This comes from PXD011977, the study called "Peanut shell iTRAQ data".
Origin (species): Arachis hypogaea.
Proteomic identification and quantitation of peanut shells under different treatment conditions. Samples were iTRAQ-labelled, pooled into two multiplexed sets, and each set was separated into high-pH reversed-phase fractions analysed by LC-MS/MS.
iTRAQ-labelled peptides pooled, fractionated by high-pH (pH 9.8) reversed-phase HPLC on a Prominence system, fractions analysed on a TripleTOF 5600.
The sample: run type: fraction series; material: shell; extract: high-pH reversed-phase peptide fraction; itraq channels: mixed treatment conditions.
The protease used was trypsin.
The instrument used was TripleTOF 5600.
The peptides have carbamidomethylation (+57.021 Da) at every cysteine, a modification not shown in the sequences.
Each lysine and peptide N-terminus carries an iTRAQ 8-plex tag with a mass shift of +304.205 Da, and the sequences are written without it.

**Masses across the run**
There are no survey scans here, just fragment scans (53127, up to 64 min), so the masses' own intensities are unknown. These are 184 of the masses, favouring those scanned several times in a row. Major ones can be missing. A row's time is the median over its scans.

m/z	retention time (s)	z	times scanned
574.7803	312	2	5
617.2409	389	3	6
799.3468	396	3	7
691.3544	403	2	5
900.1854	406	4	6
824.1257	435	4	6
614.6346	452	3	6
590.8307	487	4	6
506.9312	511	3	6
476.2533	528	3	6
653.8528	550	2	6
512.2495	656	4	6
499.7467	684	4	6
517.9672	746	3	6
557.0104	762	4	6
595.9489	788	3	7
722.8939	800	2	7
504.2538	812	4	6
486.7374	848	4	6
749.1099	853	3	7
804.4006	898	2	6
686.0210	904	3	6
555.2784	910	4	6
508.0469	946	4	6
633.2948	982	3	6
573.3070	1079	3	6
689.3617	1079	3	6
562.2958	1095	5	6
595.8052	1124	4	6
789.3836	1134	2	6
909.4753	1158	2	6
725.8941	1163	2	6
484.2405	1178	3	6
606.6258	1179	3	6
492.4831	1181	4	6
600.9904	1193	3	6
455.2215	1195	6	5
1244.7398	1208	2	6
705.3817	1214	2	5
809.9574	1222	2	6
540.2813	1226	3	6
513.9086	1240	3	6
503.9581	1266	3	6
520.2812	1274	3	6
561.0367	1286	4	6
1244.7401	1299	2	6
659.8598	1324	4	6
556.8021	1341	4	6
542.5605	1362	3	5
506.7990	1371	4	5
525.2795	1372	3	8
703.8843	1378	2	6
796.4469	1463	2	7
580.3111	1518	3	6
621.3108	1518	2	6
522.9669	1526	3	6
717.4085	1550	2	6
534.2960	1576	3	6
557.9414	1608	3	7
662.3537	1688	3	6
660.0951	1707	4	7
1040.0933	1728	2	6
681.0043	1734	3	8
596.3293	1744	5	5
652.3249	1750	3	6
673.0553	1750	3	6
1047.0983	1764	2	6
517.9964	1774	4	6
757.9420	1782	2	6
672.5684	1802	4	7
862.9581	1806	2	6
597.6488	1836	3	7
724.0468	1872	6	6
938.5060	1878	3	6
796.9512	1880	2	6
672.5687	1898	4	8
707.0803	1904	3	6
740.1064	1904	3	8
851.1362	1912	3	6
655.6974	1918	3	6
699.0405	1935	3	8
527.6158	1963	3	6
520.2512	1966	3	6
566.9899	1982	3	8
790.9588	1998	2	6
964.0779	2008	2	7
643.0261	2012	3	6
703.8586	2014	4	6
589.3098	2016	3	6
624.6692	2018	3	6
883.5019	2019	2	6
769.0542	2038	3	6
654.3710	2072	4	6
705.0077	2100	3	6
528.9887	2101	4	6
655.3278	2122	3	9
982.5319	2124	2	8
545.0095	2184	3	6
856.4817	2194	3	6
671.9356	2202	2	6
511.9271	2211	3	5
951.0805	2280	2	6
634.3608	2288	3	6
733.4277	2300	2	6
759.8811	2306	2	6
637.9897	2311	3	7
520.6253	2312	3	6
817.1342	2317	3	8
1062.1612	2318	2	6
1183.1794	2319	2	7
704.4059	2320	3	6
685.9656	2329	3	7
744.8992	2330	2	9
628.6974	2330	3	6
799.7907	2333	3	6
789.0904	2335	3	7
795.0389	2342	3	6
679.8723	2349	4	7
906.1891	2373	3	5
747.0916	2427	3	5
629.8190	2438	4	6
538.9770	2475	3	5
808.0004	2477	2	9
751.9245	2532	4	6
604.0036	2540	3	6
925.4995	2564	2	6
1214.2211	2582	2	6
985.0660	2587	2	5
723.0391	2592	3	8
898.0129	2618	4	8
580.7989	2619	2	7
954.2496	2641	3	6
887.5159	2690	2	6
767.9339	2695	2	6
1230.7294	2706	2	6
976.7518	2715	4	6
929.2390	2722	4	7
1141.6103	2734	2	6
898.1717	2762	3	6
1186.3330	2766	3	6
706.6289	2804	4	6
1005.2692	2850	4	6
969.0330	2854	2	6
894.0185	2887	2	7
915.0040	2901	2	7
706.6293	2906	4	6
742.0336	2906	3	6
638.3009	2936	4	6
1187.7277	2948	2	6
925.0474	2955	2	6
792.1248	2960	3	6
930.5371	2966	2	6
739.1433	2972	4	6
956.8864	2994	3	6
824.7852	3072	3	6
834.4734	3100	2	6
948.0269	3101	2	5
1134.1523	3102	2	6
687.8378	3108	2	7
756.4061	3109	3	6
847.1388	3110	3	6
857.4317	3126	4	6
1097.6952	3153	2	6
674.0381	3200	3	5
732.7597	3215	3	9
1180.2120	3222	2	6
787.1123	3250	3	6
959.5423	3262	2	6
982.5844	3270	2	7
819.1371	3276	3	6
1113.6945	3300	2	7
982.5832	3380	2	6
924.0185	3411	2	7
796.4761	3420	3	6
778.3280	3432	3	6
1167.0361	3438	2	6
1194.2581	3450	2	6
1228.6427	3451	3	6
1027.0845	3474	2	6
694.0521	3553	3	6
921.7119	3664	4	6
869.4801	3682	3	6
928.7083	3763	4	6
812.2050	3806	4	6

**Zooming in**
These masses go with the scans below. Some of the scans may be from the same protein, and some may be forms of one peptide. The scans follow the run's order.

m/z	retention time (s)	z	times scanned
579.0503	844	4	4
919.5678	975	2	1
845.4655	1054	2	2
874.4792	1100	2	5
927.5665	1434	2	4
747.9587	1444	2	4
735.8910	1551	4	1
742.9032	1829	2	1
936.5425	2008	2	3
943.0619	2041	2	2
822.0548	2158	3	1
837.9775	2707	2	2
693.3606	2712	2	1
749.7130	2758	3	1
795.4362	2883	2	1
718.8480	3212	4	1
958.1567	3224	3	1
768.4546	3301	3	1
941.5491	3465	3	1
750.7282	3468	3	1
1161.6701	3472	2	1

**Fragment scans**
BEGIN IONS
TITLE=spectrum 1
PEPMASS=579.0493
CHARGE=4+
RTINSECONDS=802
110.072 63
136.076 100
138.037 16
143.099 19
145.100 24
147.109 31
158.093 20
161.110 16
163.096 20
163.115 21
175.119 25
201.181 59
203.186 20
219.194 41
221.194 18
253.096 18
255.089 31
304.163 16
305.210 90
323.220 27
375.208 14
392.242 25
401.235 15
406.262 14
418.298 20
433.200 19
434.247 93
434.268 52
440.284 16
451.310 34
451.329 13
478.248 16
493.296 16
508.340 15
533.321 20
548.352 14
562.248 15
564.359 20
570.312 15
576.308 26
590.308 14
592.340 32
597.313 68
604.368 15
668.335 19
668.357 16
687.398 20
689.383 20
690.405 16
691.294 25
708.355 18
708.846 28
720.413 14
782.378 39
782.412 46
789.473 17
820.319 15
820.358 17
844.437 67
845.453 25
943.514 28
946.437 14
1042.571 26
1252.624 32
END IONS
Call: EYANIYKEEEEER isolated at M+3
Probability: 98%
Ions assigned: 136.076 -> imm. Y | 158.093 -> y1-NH3 | 175.119 -> y1 | 304.163 -> y2 | 406.262 -> a1 | 433.200 -> y3 | 434.247 -> b1 | 562.248 -> y4 | 597.313 -> b2 | 668.357 -> b3 | 691.294 -> y5 | 708.355 -> y8++ | 782.412 -> b4 | 820.319 -> y6 | 1252.624 -> y7

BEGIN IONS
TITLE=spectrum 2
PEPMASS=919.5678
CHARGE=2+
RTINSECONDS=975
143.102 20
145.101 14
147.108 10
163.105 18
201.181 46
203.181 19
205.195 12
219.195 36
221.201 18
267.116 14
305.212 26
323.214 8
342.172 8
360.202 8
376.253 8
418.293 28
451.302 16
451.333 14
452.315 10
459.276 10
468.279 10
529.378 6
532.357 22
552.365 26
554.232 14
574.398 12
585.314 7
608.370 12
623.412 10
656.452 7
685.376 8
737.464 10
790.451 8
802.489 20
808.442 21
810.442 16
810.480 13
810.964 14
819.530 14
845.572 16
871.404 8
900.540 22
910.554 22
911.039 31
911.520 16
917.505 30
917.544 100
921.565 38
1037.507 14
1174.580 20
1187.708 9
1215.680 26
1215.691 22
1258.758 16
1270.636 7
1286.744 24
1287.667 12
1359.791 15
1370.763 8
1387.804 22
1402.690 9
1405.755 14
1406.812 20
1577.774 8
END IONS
Call: LRVEDALNATK
Probability: 98%
Ions assigned: 305.212 -> cleaved tag | 418.293 -> b1 | 459.276 -> b5++ | 552.365 -> y2 | 574.398 -> b2 | 623.412 -> y3 | 656.452 -> b3-NH3 | 910.554 -> prec-H2O++ | 911.039 -> prec-NH3++ | 917.544 -> b5 | 921.565 -> y6 | 1187.708 -> a8 | 1215.691 -> b8 | 1286.744 -> b9 | 1359.791 -> a10 | 1370.763 -> b10-NH3 | 1387.804 -> b10

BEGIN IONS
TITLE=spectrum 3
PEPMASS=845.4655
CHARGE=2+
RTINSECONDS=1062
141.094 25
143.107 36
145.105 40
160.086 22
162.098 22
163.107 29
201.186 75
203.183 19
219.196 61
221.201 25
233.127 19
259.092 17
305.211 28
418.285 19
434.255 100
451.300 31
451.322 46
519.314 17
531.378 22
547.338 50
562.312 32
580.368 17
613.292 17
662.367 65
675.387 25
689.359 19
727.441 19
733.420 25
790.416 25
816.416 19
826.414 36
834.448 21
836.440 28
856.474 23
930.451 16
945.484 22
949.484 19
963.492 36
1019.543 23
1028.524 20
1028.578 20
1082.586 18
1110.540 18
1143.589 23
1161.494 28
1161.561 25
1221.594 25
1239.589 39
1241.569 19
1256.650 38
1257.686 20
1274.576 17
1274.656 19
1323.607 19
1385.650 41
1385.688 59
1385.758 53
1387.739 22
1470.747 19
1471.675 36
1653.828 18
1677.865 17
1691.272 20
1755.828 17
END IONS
Call: ELDATEFEK
Probability: 99%
Ions assigned: 305.211 -> cleaved tag | 434.255 -> b1 | 451.322 -> y1 | 547.338 -> b2 | 580.368 -> y2 | 662.367 -> b3 | 727.441 -> y3 | 834.448 -> b5 | 836.440 -> prec-H2O++ | 856.474 -> y4 | 945.484 -> b6-H2O | 963.492 -> b6 | 1110.540 -> b7 | 1143.589 -> y7 | 1221.594 -> b8-H2O | 1239.589 -> b8 | 1256.650 -> y8

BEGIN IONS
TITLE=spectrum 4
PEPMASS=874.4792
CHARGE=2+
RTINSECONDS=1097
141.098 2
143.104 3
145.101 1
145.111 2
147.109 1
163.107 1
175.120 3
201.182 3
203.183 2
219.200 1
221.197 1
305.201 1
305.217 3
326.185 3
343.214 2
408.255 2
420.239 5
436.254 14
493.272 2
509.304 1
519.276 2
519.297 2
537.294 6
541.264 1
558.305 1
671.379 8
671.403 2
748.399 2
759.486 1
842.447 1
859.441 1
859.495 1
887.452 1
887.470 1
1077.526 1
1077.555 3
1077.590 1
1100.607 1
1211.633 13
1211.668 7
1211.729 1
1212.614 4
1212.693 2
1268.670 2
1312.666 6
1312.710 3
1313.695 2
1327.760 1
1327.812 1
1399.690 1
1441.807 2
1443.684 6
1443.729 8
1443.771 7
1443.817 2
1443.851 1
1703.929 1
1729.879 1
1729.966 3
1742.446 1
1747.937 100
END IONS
Call: MTPNITDISQPAR
Probability: 99%
Ions assigned: 175.120 -> y1 | 326.185 -> y3-NH3 | 343.214 -> y3 | 408.255 -> a1 | 436.254 -> b1 | 509.304 -> a2 | 519.297 -> b2-H2O | 537.294 -> b2 | 541.264 -> y5-NH3 | 558.305 -> y5 | 671.379 -> y6 | 748.399 -> b4 | 887.452 -> y8 | 1077.555 -> b7 | 1211.633 -> y11 | 1312.666 -> y12 | 1747.937 -> prec

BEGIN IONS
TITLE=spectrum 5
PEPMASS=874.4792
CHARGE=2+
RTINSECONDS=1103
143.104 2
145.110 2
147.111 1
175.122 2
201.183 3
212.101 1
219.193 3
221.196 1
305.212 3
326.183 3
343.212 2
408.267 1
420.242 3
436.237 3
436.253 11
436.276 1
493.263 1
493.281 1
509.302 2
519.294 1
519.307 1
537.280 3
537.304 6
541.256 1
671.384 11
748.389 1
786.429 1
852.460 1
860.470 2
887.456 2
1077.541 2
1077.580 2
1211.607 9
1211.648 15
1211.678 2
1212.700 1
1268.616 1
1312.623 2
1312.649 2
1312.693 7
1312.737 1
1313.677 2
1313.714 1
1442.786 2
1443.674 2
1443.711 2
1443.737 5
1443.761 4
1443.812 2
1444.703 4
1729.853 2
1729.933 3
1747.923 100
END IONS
Same precursor as scan 4 and at about the same time. Recurring here: that scan's b4, b7, y1, y3, y6, y8, y11 and y12.
Call: MTPNITDISQPAR
Probability: 99%
Ions assigned: 175.122 -> y1 | 305.212 -> cleaved tag | 326.183 -> y3-NH3 | 343.212 -> y3 | 436.253 -> b1 | 509.302 -> a2 | 519.294 -> b2-H2O | 537.304 -> b2 | 671.384 -> y6 | 748.389 -> b4 | 887.456 -> y8 | 1077.541 -> b7 | 1211.648 -> y11 | 1312.693 -> y12

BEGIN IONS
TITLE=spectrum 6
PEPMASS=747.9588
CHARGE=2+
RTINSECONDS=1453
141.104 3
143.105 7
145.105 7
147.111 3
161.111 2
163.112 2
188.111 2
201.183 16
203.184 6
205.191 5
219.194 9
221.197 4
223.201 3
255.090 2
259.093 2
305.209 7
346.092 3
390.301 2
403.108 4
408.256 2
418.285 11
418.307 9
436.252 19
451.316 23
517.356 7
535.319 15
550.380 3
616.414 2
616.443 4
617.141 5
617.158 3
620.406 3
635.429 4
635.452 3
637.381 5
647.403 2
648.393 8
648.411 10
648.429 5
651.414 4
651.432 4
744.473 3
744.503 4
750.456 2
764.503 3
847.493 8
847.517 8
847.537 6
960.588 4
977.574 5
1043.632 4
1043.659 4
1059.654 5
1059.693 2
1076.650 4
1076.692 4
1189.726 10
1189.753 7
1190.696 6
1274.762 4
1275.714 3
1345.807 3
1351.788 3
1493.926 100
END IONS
Call: MVIPDALK
Probability: 99%
Ions assigned: 305.209 -> cleaved tag | 408.256 -> a1 | 436.252 -> b1 | 451.316 -> y1 | 535.319 -> b2 | 620.406 -> a3 | 635.429 -> y3 | 648.411 -> b3 | 750.456 -> y4 | 847.517 -> y5 | 960.588 -> y6 | 1059.654 -> y7

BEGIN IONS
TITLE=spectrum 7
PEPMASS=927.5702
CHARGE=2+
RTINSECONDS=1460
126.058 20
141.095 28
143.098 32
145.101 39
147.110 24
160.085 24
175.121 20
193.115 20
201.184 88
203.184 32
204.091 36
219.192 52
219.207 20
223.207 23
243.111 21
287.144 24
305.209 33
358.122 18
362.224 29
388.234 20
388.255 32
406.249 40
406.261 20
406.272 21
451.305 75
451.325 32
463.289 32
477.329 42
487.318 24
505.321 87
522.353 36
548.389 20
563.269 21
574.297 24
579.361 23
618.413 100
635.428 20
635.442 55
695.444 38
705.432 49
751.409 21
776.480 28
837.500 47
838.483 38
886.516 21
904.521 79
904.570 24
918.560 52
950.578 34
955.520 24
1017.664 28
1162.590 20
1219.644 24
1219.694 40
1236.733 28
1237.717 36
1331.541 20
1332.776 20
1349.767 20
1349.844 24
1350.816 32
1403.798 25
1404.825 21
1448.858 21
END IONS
Call: TVISAQISDIAK
Probability: 99%
Ions assigned: 406.261 -> b1 | 451.325 -> y1 | 477.329 -> a2 | 487.318 -> b2-H2O | 505.321 -> b2 | 522.353 -> y2 | 618.413 -> b3 | 635.442 -> y3 | 705.432 -> b4 | 776.480 -> b5 | 837.500 -> y5 | 886.516 -> b6-H2O | 918.560 -> prec-H2O++ | 950.578 -> y6 | 1219.694 -> b9 | 1236.733 -> y9 | 1332.776 -> b10 | 1403.798 -> b11 | 1448.858 -> y11

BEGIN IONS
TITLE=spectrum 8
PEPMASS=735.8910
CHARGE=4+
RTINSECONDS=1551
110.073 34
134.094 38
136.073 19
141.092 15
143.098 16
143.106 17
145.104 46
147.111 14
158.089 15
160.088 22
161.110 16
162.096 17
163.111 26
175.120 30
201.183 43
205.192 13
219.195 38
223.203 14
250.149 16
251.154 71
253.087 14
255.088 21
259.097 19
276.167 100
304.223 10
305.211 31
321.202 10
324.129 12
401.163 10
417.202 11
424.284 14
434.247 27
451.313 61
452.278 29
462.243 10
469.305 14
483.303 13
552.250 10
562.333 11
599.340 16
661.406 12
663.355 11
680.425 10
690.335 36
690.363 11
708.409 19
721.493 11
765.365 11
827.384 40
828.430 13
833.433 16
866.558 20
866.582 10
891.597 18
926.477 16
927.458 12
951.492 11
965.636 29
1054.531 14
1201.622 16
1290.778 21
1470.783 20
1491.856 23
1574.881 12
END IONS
Call: EKVPIDSNTFFQVHGELDTR
Probability: 99%
Ions assigned: 110.073 -> imm. H | 175.120 -> y1 | 276.167 -> y2 | 305.211 -> cleaved tag | 324.129 -> int HGE | 434.247 -> b1 | 690.335 -> y6 | 866.558 -> b2 | 926.477 -> y8 | 965.636 -> b3 | 1054.531 -> y9 | 1290.778 -> b6 | 1470.783 -> prec++ | 1491.856 -> b8 | 1574.881 -> b9-H2O

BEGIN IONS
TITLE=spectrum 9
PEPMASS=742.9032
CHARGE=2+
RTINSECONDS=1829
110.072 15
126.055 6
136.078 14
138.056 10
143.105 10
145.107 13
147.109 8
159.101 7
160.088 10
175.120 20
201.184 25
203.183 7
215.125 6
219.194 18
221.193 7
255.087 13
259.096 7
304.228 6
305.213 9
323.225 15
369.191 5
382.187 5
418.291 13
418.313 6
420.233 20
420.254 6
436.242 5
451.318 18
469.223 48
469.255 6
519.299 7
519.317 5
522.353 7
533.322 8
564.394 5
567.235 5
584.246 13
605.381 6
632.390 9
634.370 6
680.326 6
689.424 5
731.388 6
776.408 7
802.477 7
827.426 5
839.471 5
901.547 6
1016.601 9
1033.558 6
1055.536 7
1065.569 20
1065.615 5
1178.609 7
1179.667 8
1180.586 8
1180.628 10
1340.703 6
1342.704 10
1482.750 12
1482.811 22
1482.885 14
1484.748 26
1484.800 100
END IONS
Call: DVIGLVN[+0.9840]MYR
Probability: 99%
Ions assigned: 136.078 -> imm. Y | 175.120 -> y1 | 305.213 -> cleaved tag | 420.233 -> b1 | 469.223 -> y3 | 519.317 -> b2 | 584.246 -> y4 | 632.390 -> b3 | 689.424 -> b4 | 1016.601 -> b7 | 1065.569 -> y9 | 1484.800 -> prec

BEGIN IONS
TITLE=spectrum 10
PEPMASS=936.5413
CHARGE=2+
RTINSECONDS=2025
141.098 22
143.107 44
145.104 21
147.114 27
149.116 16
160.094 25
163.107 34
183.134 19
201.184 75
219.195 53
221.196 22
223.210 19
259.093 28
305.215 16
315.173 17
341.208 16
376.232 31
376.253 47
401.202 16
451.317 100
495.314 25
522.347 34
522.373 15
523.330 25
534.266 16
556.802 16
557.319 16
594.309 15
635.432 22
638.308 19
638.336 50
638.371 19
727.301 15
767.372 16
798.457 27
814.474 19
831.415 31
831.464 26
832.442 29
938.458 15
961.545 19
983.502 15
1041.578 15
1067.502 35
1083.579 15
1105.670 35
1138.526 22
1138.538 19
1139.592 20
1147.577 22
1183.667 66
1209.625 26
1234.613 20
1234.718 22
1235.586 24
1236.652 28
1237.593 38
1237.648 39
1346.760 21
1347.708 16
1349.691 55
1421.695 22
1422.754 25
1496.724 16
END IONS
Call: AFDEGWGAVIAK
Probability: 99%
Ions assigned: 376.253 -> b1 | 451.317 -> y1 | 495.314 -> a2 | 522.347 -> y2 | 635.432 -> y3 | 638.336 -> b3 | 767.372 -> b4 | 1067.502 -> b7 | 1105.670 -> y8 | 1138.538 -> b8 | 1234.718 -> y9 | 1237.593 -> b9

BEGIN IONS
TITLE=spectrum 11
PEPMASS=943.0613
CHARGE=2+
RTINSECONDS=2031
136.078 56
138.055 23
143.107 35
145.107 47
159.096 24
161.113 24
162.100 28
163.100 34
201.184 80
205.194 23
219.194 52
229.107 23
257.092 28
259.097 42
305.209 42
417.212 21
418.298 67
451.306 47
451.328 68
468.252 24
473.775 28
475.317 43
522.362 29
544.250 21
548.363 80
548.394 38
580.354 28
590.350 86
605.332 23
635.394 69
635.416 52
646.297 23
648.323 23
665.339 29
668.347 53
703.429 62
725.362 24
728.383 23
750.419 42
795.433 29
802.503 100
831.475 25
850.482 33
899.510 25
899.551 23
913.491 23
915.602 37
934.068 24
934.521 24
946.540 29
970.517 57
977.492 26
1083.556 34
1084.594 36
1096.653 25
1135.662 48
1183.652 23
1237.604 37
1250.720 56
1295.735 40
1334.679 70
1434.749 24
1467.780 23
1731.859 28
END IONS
Call: LGDIVLGYDSPK
Probability: 99%
Ions assigned: 136.078 -> imm. Y | 418.298 -> b1 | 475.317 -> b2 | 548.363 -> y2 | 590.350 -> b3 | 635.394 -> y3 | 703.429 -> b4 | 750.419 -> y4 | 802.503 -> b5 | 913.491 -> y5 | 934.521 -> prec-NH3++ | 970.517 -> y6 | 1135.662 -> b8 | 1295.735 -> y9 | 1467.780 -> y11

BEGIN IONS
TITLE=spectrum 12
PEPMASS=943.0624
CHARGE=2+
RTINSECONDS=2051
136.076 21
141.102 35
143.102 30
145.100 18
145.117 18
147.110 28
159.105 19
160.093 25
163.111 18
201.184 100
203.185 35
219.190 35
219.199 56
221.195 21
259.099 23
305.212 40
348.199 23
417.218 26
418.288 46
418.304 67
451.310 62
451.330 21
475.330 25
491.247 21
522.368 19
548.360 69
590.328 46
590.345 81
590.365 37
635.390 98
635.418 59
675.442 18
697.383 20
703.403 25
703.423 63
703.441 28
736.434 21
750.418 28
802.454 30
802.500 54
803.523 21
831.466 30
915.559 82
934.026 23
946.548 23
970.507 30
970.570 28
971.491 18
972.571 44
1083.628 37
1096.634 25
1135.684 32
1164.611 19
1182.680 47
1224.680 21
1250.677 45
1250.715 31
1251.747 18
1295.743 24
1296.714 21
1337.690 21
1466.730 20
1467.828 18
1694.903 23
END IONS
The same precursor as scan 11 and at about the same time. The peaks in common include scan 11's b4, b5, b8, y2, y3, y4, y6 and y9.
Call: LGDIVLGYDSPK
Probability: 99%
Ions assigned: 136.076 -> imm. Y | 305.212 -> cleaved tag | 418.304 -> b1 | 451.310 -> y1 | 548.360 -> y2 | 590.345 -> b3 | 635.390 -> y3 | 697.383 -> y10-NH3++ | 703.423 -> b4 | 750.418 -> y4 | 802.500 -> b5 | 915.559 -> b6 | 934.026 -> prec-H2O++ | 970.507 -> y6 | 1135.684 -> b8 | 1182.680 -> y8 | 1250.677 -> b9 | 1295.743 -> y9 | 1337.690 -> b10 | 1467.828 -> y11

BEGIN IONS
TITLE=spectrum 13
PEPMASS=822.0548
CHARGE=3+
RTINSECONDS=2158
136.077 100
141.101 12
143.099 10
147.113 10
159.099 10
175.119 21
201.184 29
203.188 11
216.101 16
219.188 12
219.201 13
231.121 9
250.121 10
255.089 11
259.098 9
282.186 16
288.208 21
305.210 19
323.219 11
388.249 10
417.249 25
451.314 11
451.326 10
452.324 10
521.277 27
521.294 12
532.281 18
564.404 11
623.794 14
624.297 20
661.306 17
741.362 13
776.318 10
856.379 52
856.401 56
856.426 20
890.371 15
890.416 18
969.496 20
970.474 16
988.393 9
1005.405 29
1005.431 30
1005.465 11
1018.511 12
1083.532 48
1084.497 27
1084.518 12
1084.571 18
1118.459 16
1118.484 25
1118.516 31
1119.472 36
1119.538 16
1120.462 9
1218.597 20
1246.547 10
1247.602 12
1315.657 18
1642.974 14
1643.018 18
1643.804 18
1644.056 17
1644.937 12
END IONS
Call: TN[+0.9840]GYDINYVLDNDEDEIR isolated at M+1
Probability: 85%
Ions assigned: 136.077 -> imm. Y | 175.119 -> y1 | 288.208 -> y2 | 417.249 -> y3 | 521.294 -> b2 | 532.281 -> y4 | 661.306 -> y5 | 741.362 -> b4 | 856.401 -> b5 | 890.371 -> y7 | 969.496 -> b6 | 988.393 -> y8-NH3 | 1005.405 -> y8 | 1083.532 -> b7 | 1118.484 -> y9

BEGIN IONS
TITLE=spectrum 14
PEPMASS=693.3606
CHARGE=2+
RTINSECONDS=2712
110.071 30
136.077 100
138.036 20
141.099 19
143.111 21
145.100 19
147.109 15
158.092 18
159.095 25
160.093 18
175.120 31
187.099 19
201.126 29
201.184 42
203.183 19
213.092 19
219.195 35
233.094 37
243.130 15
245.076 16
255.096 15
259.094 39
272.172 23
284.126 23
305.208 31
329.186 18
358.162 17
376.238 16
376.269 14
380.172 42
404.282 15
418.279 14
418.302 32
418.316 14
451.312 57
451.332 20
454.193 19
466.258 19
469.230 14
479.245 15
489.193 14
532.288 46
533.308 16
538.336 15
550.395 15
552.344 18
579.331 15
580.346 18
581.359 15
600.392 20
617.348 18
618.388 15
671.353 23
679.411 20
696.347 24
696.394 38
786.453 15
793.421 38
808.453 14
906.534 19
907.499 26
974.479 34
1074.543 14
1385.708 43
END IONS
Call: no peptide assigned

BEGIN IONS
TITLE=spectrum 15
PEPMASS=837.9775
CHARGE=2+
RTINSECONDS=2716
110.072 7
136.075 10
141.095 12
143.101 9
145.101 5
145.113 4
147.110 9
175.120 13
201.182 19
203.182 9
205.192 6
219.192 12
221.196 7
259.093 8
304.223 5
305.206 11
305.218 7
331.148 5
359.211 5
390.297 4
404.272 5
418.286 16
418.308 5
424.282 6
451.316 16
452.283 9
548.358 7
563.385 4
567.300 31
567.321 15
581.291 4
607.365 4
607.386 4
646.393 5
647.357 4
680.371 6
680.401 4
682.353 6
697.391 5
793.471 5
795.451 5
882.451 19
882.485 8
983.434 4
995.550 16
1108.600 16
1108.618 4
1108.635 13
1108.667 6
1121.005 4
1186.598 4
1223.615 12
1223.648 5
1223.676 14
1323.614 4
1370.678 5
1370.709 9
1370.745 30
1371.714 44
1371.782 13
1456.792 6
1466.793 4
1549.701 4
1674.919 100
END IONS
Call: FDIISLTGSYVR
Probability: 99%
Ions assigned: 136.075 -> imm. Y | 175.120 -> y1 | 424.282 -> a1 | 452.283 -> b1 | 567.300 -> b2 | 680.401 -> b3 | 682.353 -> y6 | 793.471 -> b4 | 795.451 -> y7 | 882.451 -> y8 | 995.550 -> y9 | 1108.635 -> y10 | 1223.676 -> y11

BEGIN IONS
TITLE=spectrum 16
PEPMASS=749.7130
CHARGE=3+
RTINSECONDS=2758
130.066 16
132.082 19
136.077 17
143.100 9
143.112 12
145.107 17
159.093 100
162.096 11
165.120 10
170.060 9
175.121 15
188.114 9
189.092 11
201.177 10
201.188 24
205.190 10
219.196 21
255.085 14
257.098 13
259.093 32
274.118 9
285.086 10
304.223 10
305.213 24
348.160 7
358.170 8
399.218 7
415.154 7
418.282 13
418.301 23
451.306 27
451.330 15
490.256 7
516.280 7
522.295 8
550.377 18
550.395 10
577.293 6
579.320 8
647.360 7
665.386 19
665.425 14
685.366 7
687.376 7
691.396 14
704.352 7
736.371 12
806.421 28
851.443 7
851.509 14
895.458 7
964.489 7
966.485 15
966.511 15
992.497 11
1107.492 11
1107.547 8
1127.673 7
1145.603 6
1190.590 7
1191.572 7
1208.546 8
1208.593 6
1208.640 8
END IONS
Call: ITGDDWDTWWDVK isolated at M+2
Probability: 99%
Ions assigned: 159.093 -> imm. W | 418.301 -> b1 | 451.330 -> y1 | 550.395 -> y2 | 665.425 -> y3 | 691.396 -> b4 | 806.421 -> b5 | 851.509 -> y4 | 992.497 -> b6 | 1107.547 -> b7 | 1190.590 -> b8-H2O | 1208.593 -> b8

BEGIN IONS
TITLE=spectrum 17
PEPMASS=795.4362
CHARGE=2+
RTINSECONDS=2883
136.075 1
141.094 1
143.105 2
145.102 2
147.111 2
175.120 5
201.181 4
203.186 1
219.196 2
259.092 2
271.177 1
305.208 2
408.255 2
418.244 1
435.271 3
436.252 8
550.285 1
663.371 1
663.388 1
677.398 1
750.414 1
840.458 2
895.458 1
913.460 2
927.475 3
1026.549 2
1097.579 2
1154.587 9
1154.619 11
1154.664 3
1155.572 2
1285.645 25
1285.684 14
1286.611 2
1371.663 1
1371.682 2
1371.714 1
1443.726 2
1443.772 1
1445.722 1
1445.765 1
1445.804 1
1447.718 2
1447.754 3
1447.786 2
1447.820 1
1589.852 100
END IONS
Call: MGGLSYLEFLR
Probability: 99%
Ions assigned: 136.075 -> imm. Y | 175.120 -> y1 | 271.177 -> y2-NH3 | 408.255 -> a1 | 418.244 -> y3-NH3 | 435.271 -> y3 | 436.252 -> b1 | 550.285 -> b3 | 663.388 -> b4 | 677.398 -> y5 | 750.414 -> b5 | 840.458 -> y6 | 895.458 -> b6-H2O | 913.460 -> b6 | 927.475 -> y7 | 1026.549 -> b7 | 1097.579 -> y9 | 1154.619 -> y10

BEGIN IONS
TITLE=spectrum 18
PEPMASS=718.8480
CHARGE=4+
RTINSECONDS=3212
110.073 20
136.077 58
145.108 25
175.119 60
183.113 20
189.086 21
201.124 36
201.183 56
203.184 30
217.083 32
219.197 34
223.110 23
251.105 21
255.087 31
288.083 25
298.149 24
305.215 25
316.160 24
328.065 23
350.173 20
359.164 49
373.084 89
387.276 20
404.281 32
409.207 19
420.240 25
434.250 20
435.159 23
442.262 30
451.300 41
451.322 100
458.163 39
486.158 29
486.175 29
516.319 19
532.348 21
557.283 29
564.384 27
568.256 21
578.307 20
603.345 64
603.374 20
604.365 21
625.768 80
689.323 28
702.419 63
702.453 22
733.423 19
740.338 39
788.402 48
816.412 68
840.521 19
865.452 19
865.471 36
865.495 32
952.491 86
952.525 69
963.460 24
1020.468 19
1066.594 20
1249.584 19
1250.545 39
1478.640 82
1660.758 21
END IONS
Call: HDCVFGDDLDLSEISYVSEVLR
Probability: 99%
Ions assigned: 110.073 -> imm. H | 136.077 -> imm. Y | 175.119 -> y1 | 288.083 -> int GDD | 305.215 -> cleaved tag | 350.173 -> int SYV | 359.164 -> b3++ | 387.276 -> y3 | 516.319 -> y4 | 568.256 -> b7++ | 603.345 -> y5 | 625.768 -> b8++ | 689.323 -> a3 | 702.419 -> y6 | 788.402 -> a4 | 816.412 -> b4 | 865.471 -> y7 | 952.525 -> y8 | 963.460 -> b5 | 1020.468 -> b6 | 1250.545 -> b8 | 1478.640 -> b10 | 1660.758 -> b12-H2O

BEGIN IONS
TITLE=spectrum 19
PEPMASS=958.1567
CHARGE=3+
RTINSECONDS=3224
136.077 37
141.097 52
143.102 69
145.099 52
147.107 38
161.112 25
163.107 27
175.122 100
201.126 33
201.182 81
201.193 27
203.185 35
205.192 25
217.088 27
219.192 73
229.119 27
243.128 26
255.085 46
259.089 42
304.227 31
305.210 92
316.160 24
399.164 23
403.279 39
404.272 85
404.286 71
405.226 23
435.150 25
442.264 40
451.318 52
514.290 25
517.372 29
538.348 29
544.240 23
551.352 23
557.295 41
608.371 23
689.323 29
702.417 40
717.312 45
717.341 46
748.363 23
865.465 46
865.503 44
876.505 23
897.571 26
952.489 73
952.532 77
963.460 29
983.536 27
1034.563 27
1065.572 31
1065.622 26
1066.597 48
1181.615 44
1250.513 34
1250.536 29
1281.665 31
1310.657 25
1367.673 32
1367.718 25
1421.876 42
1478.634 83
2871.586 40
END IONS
Same neutral mass as scan 18, at another charge and at about the same time. Shared peaks include that scan's b5, b8, b10, y1, y6 and y7.
Call: HDCVFGDDLDLSEISYVSEVLR
Probability: 90%
Ions assigned: 136.077 -> imm. Y | 175.122 -> y1 | 305.210 -> cleaved tag | 435.150 -> int FGDD | 442.264 -> b1 | 557.295 -> b2 | 689.323 -> a3 | 702.417 -> y6 | 717.341 -> b3 | 865.465 -> y7 | 952.489 -> y8 | 963.460 -> b5 | 1065.572 -> y9 | 1250.536 -> b8 | 1281.665 -> y11 | 1478.634 -> b10

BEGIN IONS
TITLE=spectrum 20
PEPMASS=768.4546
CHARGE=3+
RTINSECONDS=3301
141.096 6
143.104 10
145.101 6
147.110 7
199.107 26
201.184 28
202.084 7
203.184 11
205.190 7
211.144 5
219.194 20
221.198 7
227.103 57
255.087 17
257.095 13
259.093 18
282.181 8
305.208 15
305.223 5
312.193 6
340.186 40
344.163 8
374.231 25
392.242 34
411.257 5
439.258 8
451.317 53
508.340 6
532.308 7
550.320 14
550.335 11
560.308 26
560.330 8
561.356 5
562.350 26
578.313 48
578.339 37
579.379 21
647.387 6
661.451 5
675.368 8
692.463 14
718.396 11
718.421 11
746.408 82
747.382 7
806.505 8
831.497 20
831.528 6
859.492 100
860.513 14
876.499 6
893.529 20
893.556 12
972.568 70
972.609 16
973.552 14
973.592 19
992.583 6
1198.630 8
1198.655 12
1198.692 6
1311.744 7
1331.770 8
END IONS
Call: SWPALLPELVSNLQK
Probability: 99%
Ions assigned: 199.107 -> int PE-CO | 211.144 -> int LP | 227.103 -> int PE | 282.181 -> int PAL | 305.208 -> cleaved tag | 340.186 -> int LPE | 392.242 -> b1 | 451.317 -> y1 | 550.335 -> a2 | 560.308 -> b2-H2O | 562.350 -> y2-NH3 | 578.313 -> b2 | 579.379 -> y2 | 647.387 -> a3 | 675.368 -> b3 | 692.463 -> y3 | 746.408 -> b4 | 806.505 -> y4 | 831.497 -> a5 | 859.492 -> b5 | 876.499 -> y5-NH3 | 893.529 -> y5 | 972.568 -> b6 | 992.583 -> y6 | 1198.692 -> b8 | 1311.744 -> b9 | 1331.770 -> y9

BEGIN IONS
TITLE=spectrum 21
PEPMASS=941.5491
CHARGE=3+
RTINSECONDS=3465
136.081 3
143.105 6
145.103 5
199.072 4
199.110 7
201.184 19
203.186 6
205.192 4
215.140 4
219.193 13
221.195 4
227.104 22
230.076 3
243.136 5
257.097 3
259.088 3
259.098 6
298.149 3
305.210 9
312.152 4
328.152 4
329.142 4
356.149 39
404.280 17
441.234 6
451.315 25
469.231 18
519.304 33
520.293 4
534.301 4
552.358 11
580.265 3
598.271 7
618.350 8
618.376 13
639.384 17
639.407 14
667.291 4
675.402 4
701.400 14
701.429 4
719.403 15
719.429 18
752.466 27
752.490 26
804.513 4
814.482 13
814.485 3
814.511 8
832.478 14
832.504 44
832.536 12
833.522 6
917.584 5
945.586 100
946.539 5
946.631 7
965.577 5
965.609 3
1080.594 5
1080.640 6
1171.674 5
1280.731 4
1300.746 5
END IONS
Call: VDVTLLPEELESLDNVLSTK
Probability: 99%
Ions assigned: 215.140 -> int TL | 227.104 -> int PE | 230.076 -> int DN | 243.136 -> int EL | 305.210 -> cleaved tag | 404.280 -> b1 | 451.315 -> y1 | 469.231 -> int LPEE | 519.304 -> b2 | 552.358 -> y2 | 598.271 -> int PEELE | 618.376 -> b3 | 639.407 -> y3 | 701.400 -> b4-H2O | 719.429 -> b4 | 752.490 -> y4 | 804.513 -> a5 | 814.485 -> b5-H2O | 832.504 -> b5 | 945.586 -> b6 | 965.609 -> y6 | 1080.640 -> y7 | 1171.674 -> b8 | 1280.731 -> y9 | 1300.746 -> b9

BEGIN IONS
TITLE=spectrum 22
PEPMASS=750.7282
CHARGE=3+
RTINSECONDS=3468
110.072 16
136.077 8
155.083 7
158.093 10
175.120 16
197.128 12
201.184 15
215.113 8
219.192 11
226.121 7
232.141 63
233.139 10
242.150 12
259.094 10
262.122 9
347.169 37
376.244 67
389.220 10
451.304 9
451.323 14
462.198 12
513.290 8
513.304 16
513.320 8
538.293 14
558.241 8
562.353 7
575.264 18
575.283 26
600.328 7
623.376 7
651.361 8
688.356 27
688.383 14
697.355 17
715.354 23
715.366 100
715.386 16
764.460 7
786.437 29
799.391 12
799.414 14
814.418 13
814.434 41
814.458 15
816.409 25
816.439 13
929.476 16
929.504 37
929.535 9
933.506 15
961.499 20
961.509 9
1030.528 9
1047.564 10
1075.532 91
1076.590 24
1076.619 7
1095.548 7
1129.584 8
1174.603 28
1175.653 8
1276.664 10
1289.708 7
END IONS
Call: AHSDVFNVFLQILDDGR
Probability: 99%
Ions assigned: 110.072 -> imm. H | 158.093 -> y1-NH3 | 175.120 -> y1 | 215.113 -> y2-NH3 | 232.141 -> y2 | 242.150 -> int LQ | 347.169 -> y3 | 376.244 -> b1 | 389.220 -> int FLQ | 462.198 -> y4 | 513.304 -> b2 | 558.241 -> y5-NH3 | 575.283 -> y5 | 688.356 -> y6 | 697.355 -> b4-H2O | 715.366 -> b4 | 786.437 -> a5 | 799.391 -> y7-NH3 | 814.434 -> b5 | 816.409 -> y7 | 929.476 -> y16-NH3++ | 929.504 -> y8 | 933.506 -> a6 | 961.509 -> b6 | 1075.532 -> b7 | 1076.590 -> y9 | 1174.603 -> b8 | 1175.653 -> y10 | 1289.708 -> y11

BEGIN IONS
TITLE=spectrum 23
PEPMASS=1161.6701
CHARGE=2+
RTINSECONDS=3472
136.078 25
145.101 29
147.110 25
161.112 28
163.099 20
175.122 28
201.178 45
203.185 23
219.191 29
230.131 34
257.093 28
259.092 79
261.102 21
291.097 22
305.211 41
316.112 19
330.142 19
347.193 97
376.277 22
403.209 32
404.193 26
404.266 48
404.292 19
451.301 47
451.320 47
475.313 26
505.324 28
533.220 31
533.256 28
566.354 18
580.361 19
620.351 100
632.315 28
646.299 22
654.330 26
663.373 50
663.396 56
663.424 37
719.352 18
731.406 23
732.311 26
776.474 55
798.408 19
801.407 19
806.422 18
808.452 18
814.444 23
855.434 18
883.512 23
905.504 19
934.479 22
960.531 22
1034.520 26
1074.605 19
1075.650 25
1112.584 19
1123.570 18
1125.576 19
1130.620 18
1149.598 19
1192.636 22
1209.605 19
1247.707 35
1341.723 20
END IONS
Call: VTN[+0.9840]WGATLVSLVLPDK
Probability: 99%
Ions assigned: 305.211 -> cleaved tag | 376.277 -> a1 | 451.320 -> y1 | 505.324 -> b2 | 566.354 -> y2 | 620.351 -> b3 | 663.396 -> y3 | 776.474 -> y4 | 806.422 -> b4 | 934.479 -> b6 | 1075.650 -> y7 | 1130.620 -> b8-H2O | 1247.707 -> b9

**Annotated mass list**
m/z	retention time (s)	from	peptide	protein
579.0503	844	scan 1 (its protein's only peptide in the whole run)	EYANIYKEEEEER isolated at M+3	TBC1 domain family member 9B (A0A444XU18) (rests on one peptide)
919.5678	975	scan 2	LRVEDALNATK	RuBisCO large subunit-binding protein subunit beta (A0A445CHG7)
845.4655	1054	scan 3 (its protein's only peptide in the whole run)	ELDATEFEK	Uncharacterized protein (A0A444WRN4) (rests on one peptide)
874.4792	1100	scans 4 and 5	MTPNITDISQPAR	dihydropyrimidine dehydrogenase (NADP(+)) (A0A445D1B7)
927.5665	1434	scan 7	TVISAQISDIAK	Alpha-galactosidase (A0A444X0K5)
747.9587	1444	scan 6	MVIPDALK	60S ribosomal protein (A0A445E9P2)
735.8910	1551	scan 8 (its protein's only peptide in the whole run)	EKVPIDSNTFFQVHGELDTR	Outer envelope pore protein (A0A6B9VCL1) (rests on one peptide)
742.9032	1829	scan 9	DVIGLVN[+0.9840]MYR	Alpha-galactosidase (A0A444X0K5)
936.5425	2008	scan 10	AFDEGWGAVIAK	dihydropyrimidine dehydrogenase (NADP(+)) (A0A445D1B7)
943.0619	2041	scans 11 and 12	LGDIVLGYDSPK	Aldose 1-epimerase (A0A444X861)
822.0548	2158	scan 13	TN[+0.9840]GYDINYVLDNDEDEIR isolated at M+1	Aldose 1-epimerase (A0A444X861)
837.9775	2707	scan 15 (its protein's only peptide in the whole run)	FDIISLTGSYVR	AT-hook motif nuclear-localized protein (A0A445CP37) (rests on one peptide)
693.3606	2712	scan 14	not assigned	-
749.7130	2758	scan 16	ITGDDWDTWWDVK isolated at M+2	Alpha-galactosidase (A0A444X0K5)
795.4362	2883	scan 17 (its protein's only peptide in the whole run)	MGGLSYLEFLR	Peptidase M16C associated domain-containing protein (A0A445BKQ6) (rests on one peptide)
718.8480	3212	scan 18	HDCVFGDDLDLSEISYVSEVLR	Alpha-galactosidase (A0A444X0K5)
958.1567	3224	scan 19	HDCVFGDDLDLSEISYVSEVLR	Alpha-galactosidase (A0A444X0K5)
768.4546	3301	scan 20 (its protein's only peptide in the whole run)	SWPALLPELVSNLQK	Importin N-terminal domain-containing protein (A0A445CPG8) (rests on one peptide)
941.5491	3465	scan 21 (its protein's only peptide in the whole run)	VDVTLLPEELESLDNVLSTK	PSP proline-rich domain-containing protein (A0A444WYE0) (rests on one peptide)
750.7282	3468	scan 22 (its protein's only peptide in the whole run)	AHSDVFNVFLQILDDGR	Clp R domain-containing protein (A0A444X8J1) (rests on one peptide)
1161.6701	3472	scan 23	VTN[+0.9840]WGATLVSLVLPDK	Aldose 1-epimerase (A0A444X861)

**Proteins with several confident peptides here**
- Scans 4, 5 and 10: 2 peptides of dihydropyrimidine dehydrogenase (NADP(+)) (Ahy_A05g022739, A0A445D1B7). These scans cover residues 83-94 and 231-243 of its 428 residues.
- Scans 7, 9, 16, 18 and 19: 4 peptides of Alpha-galactosidase (Ahy_B10g101837, A0A444X0K5). These scans cover residues 216-237, 260-282 and 588-599 of its 657 residues.
- Scans 11, 12, 13 and 23: 3 peptides of Aldose 1-epimerase (Ahy_B10g105459, A0A444X861). These scans cover residues 64-75, 438-453 and 652-669 of its 797 residues.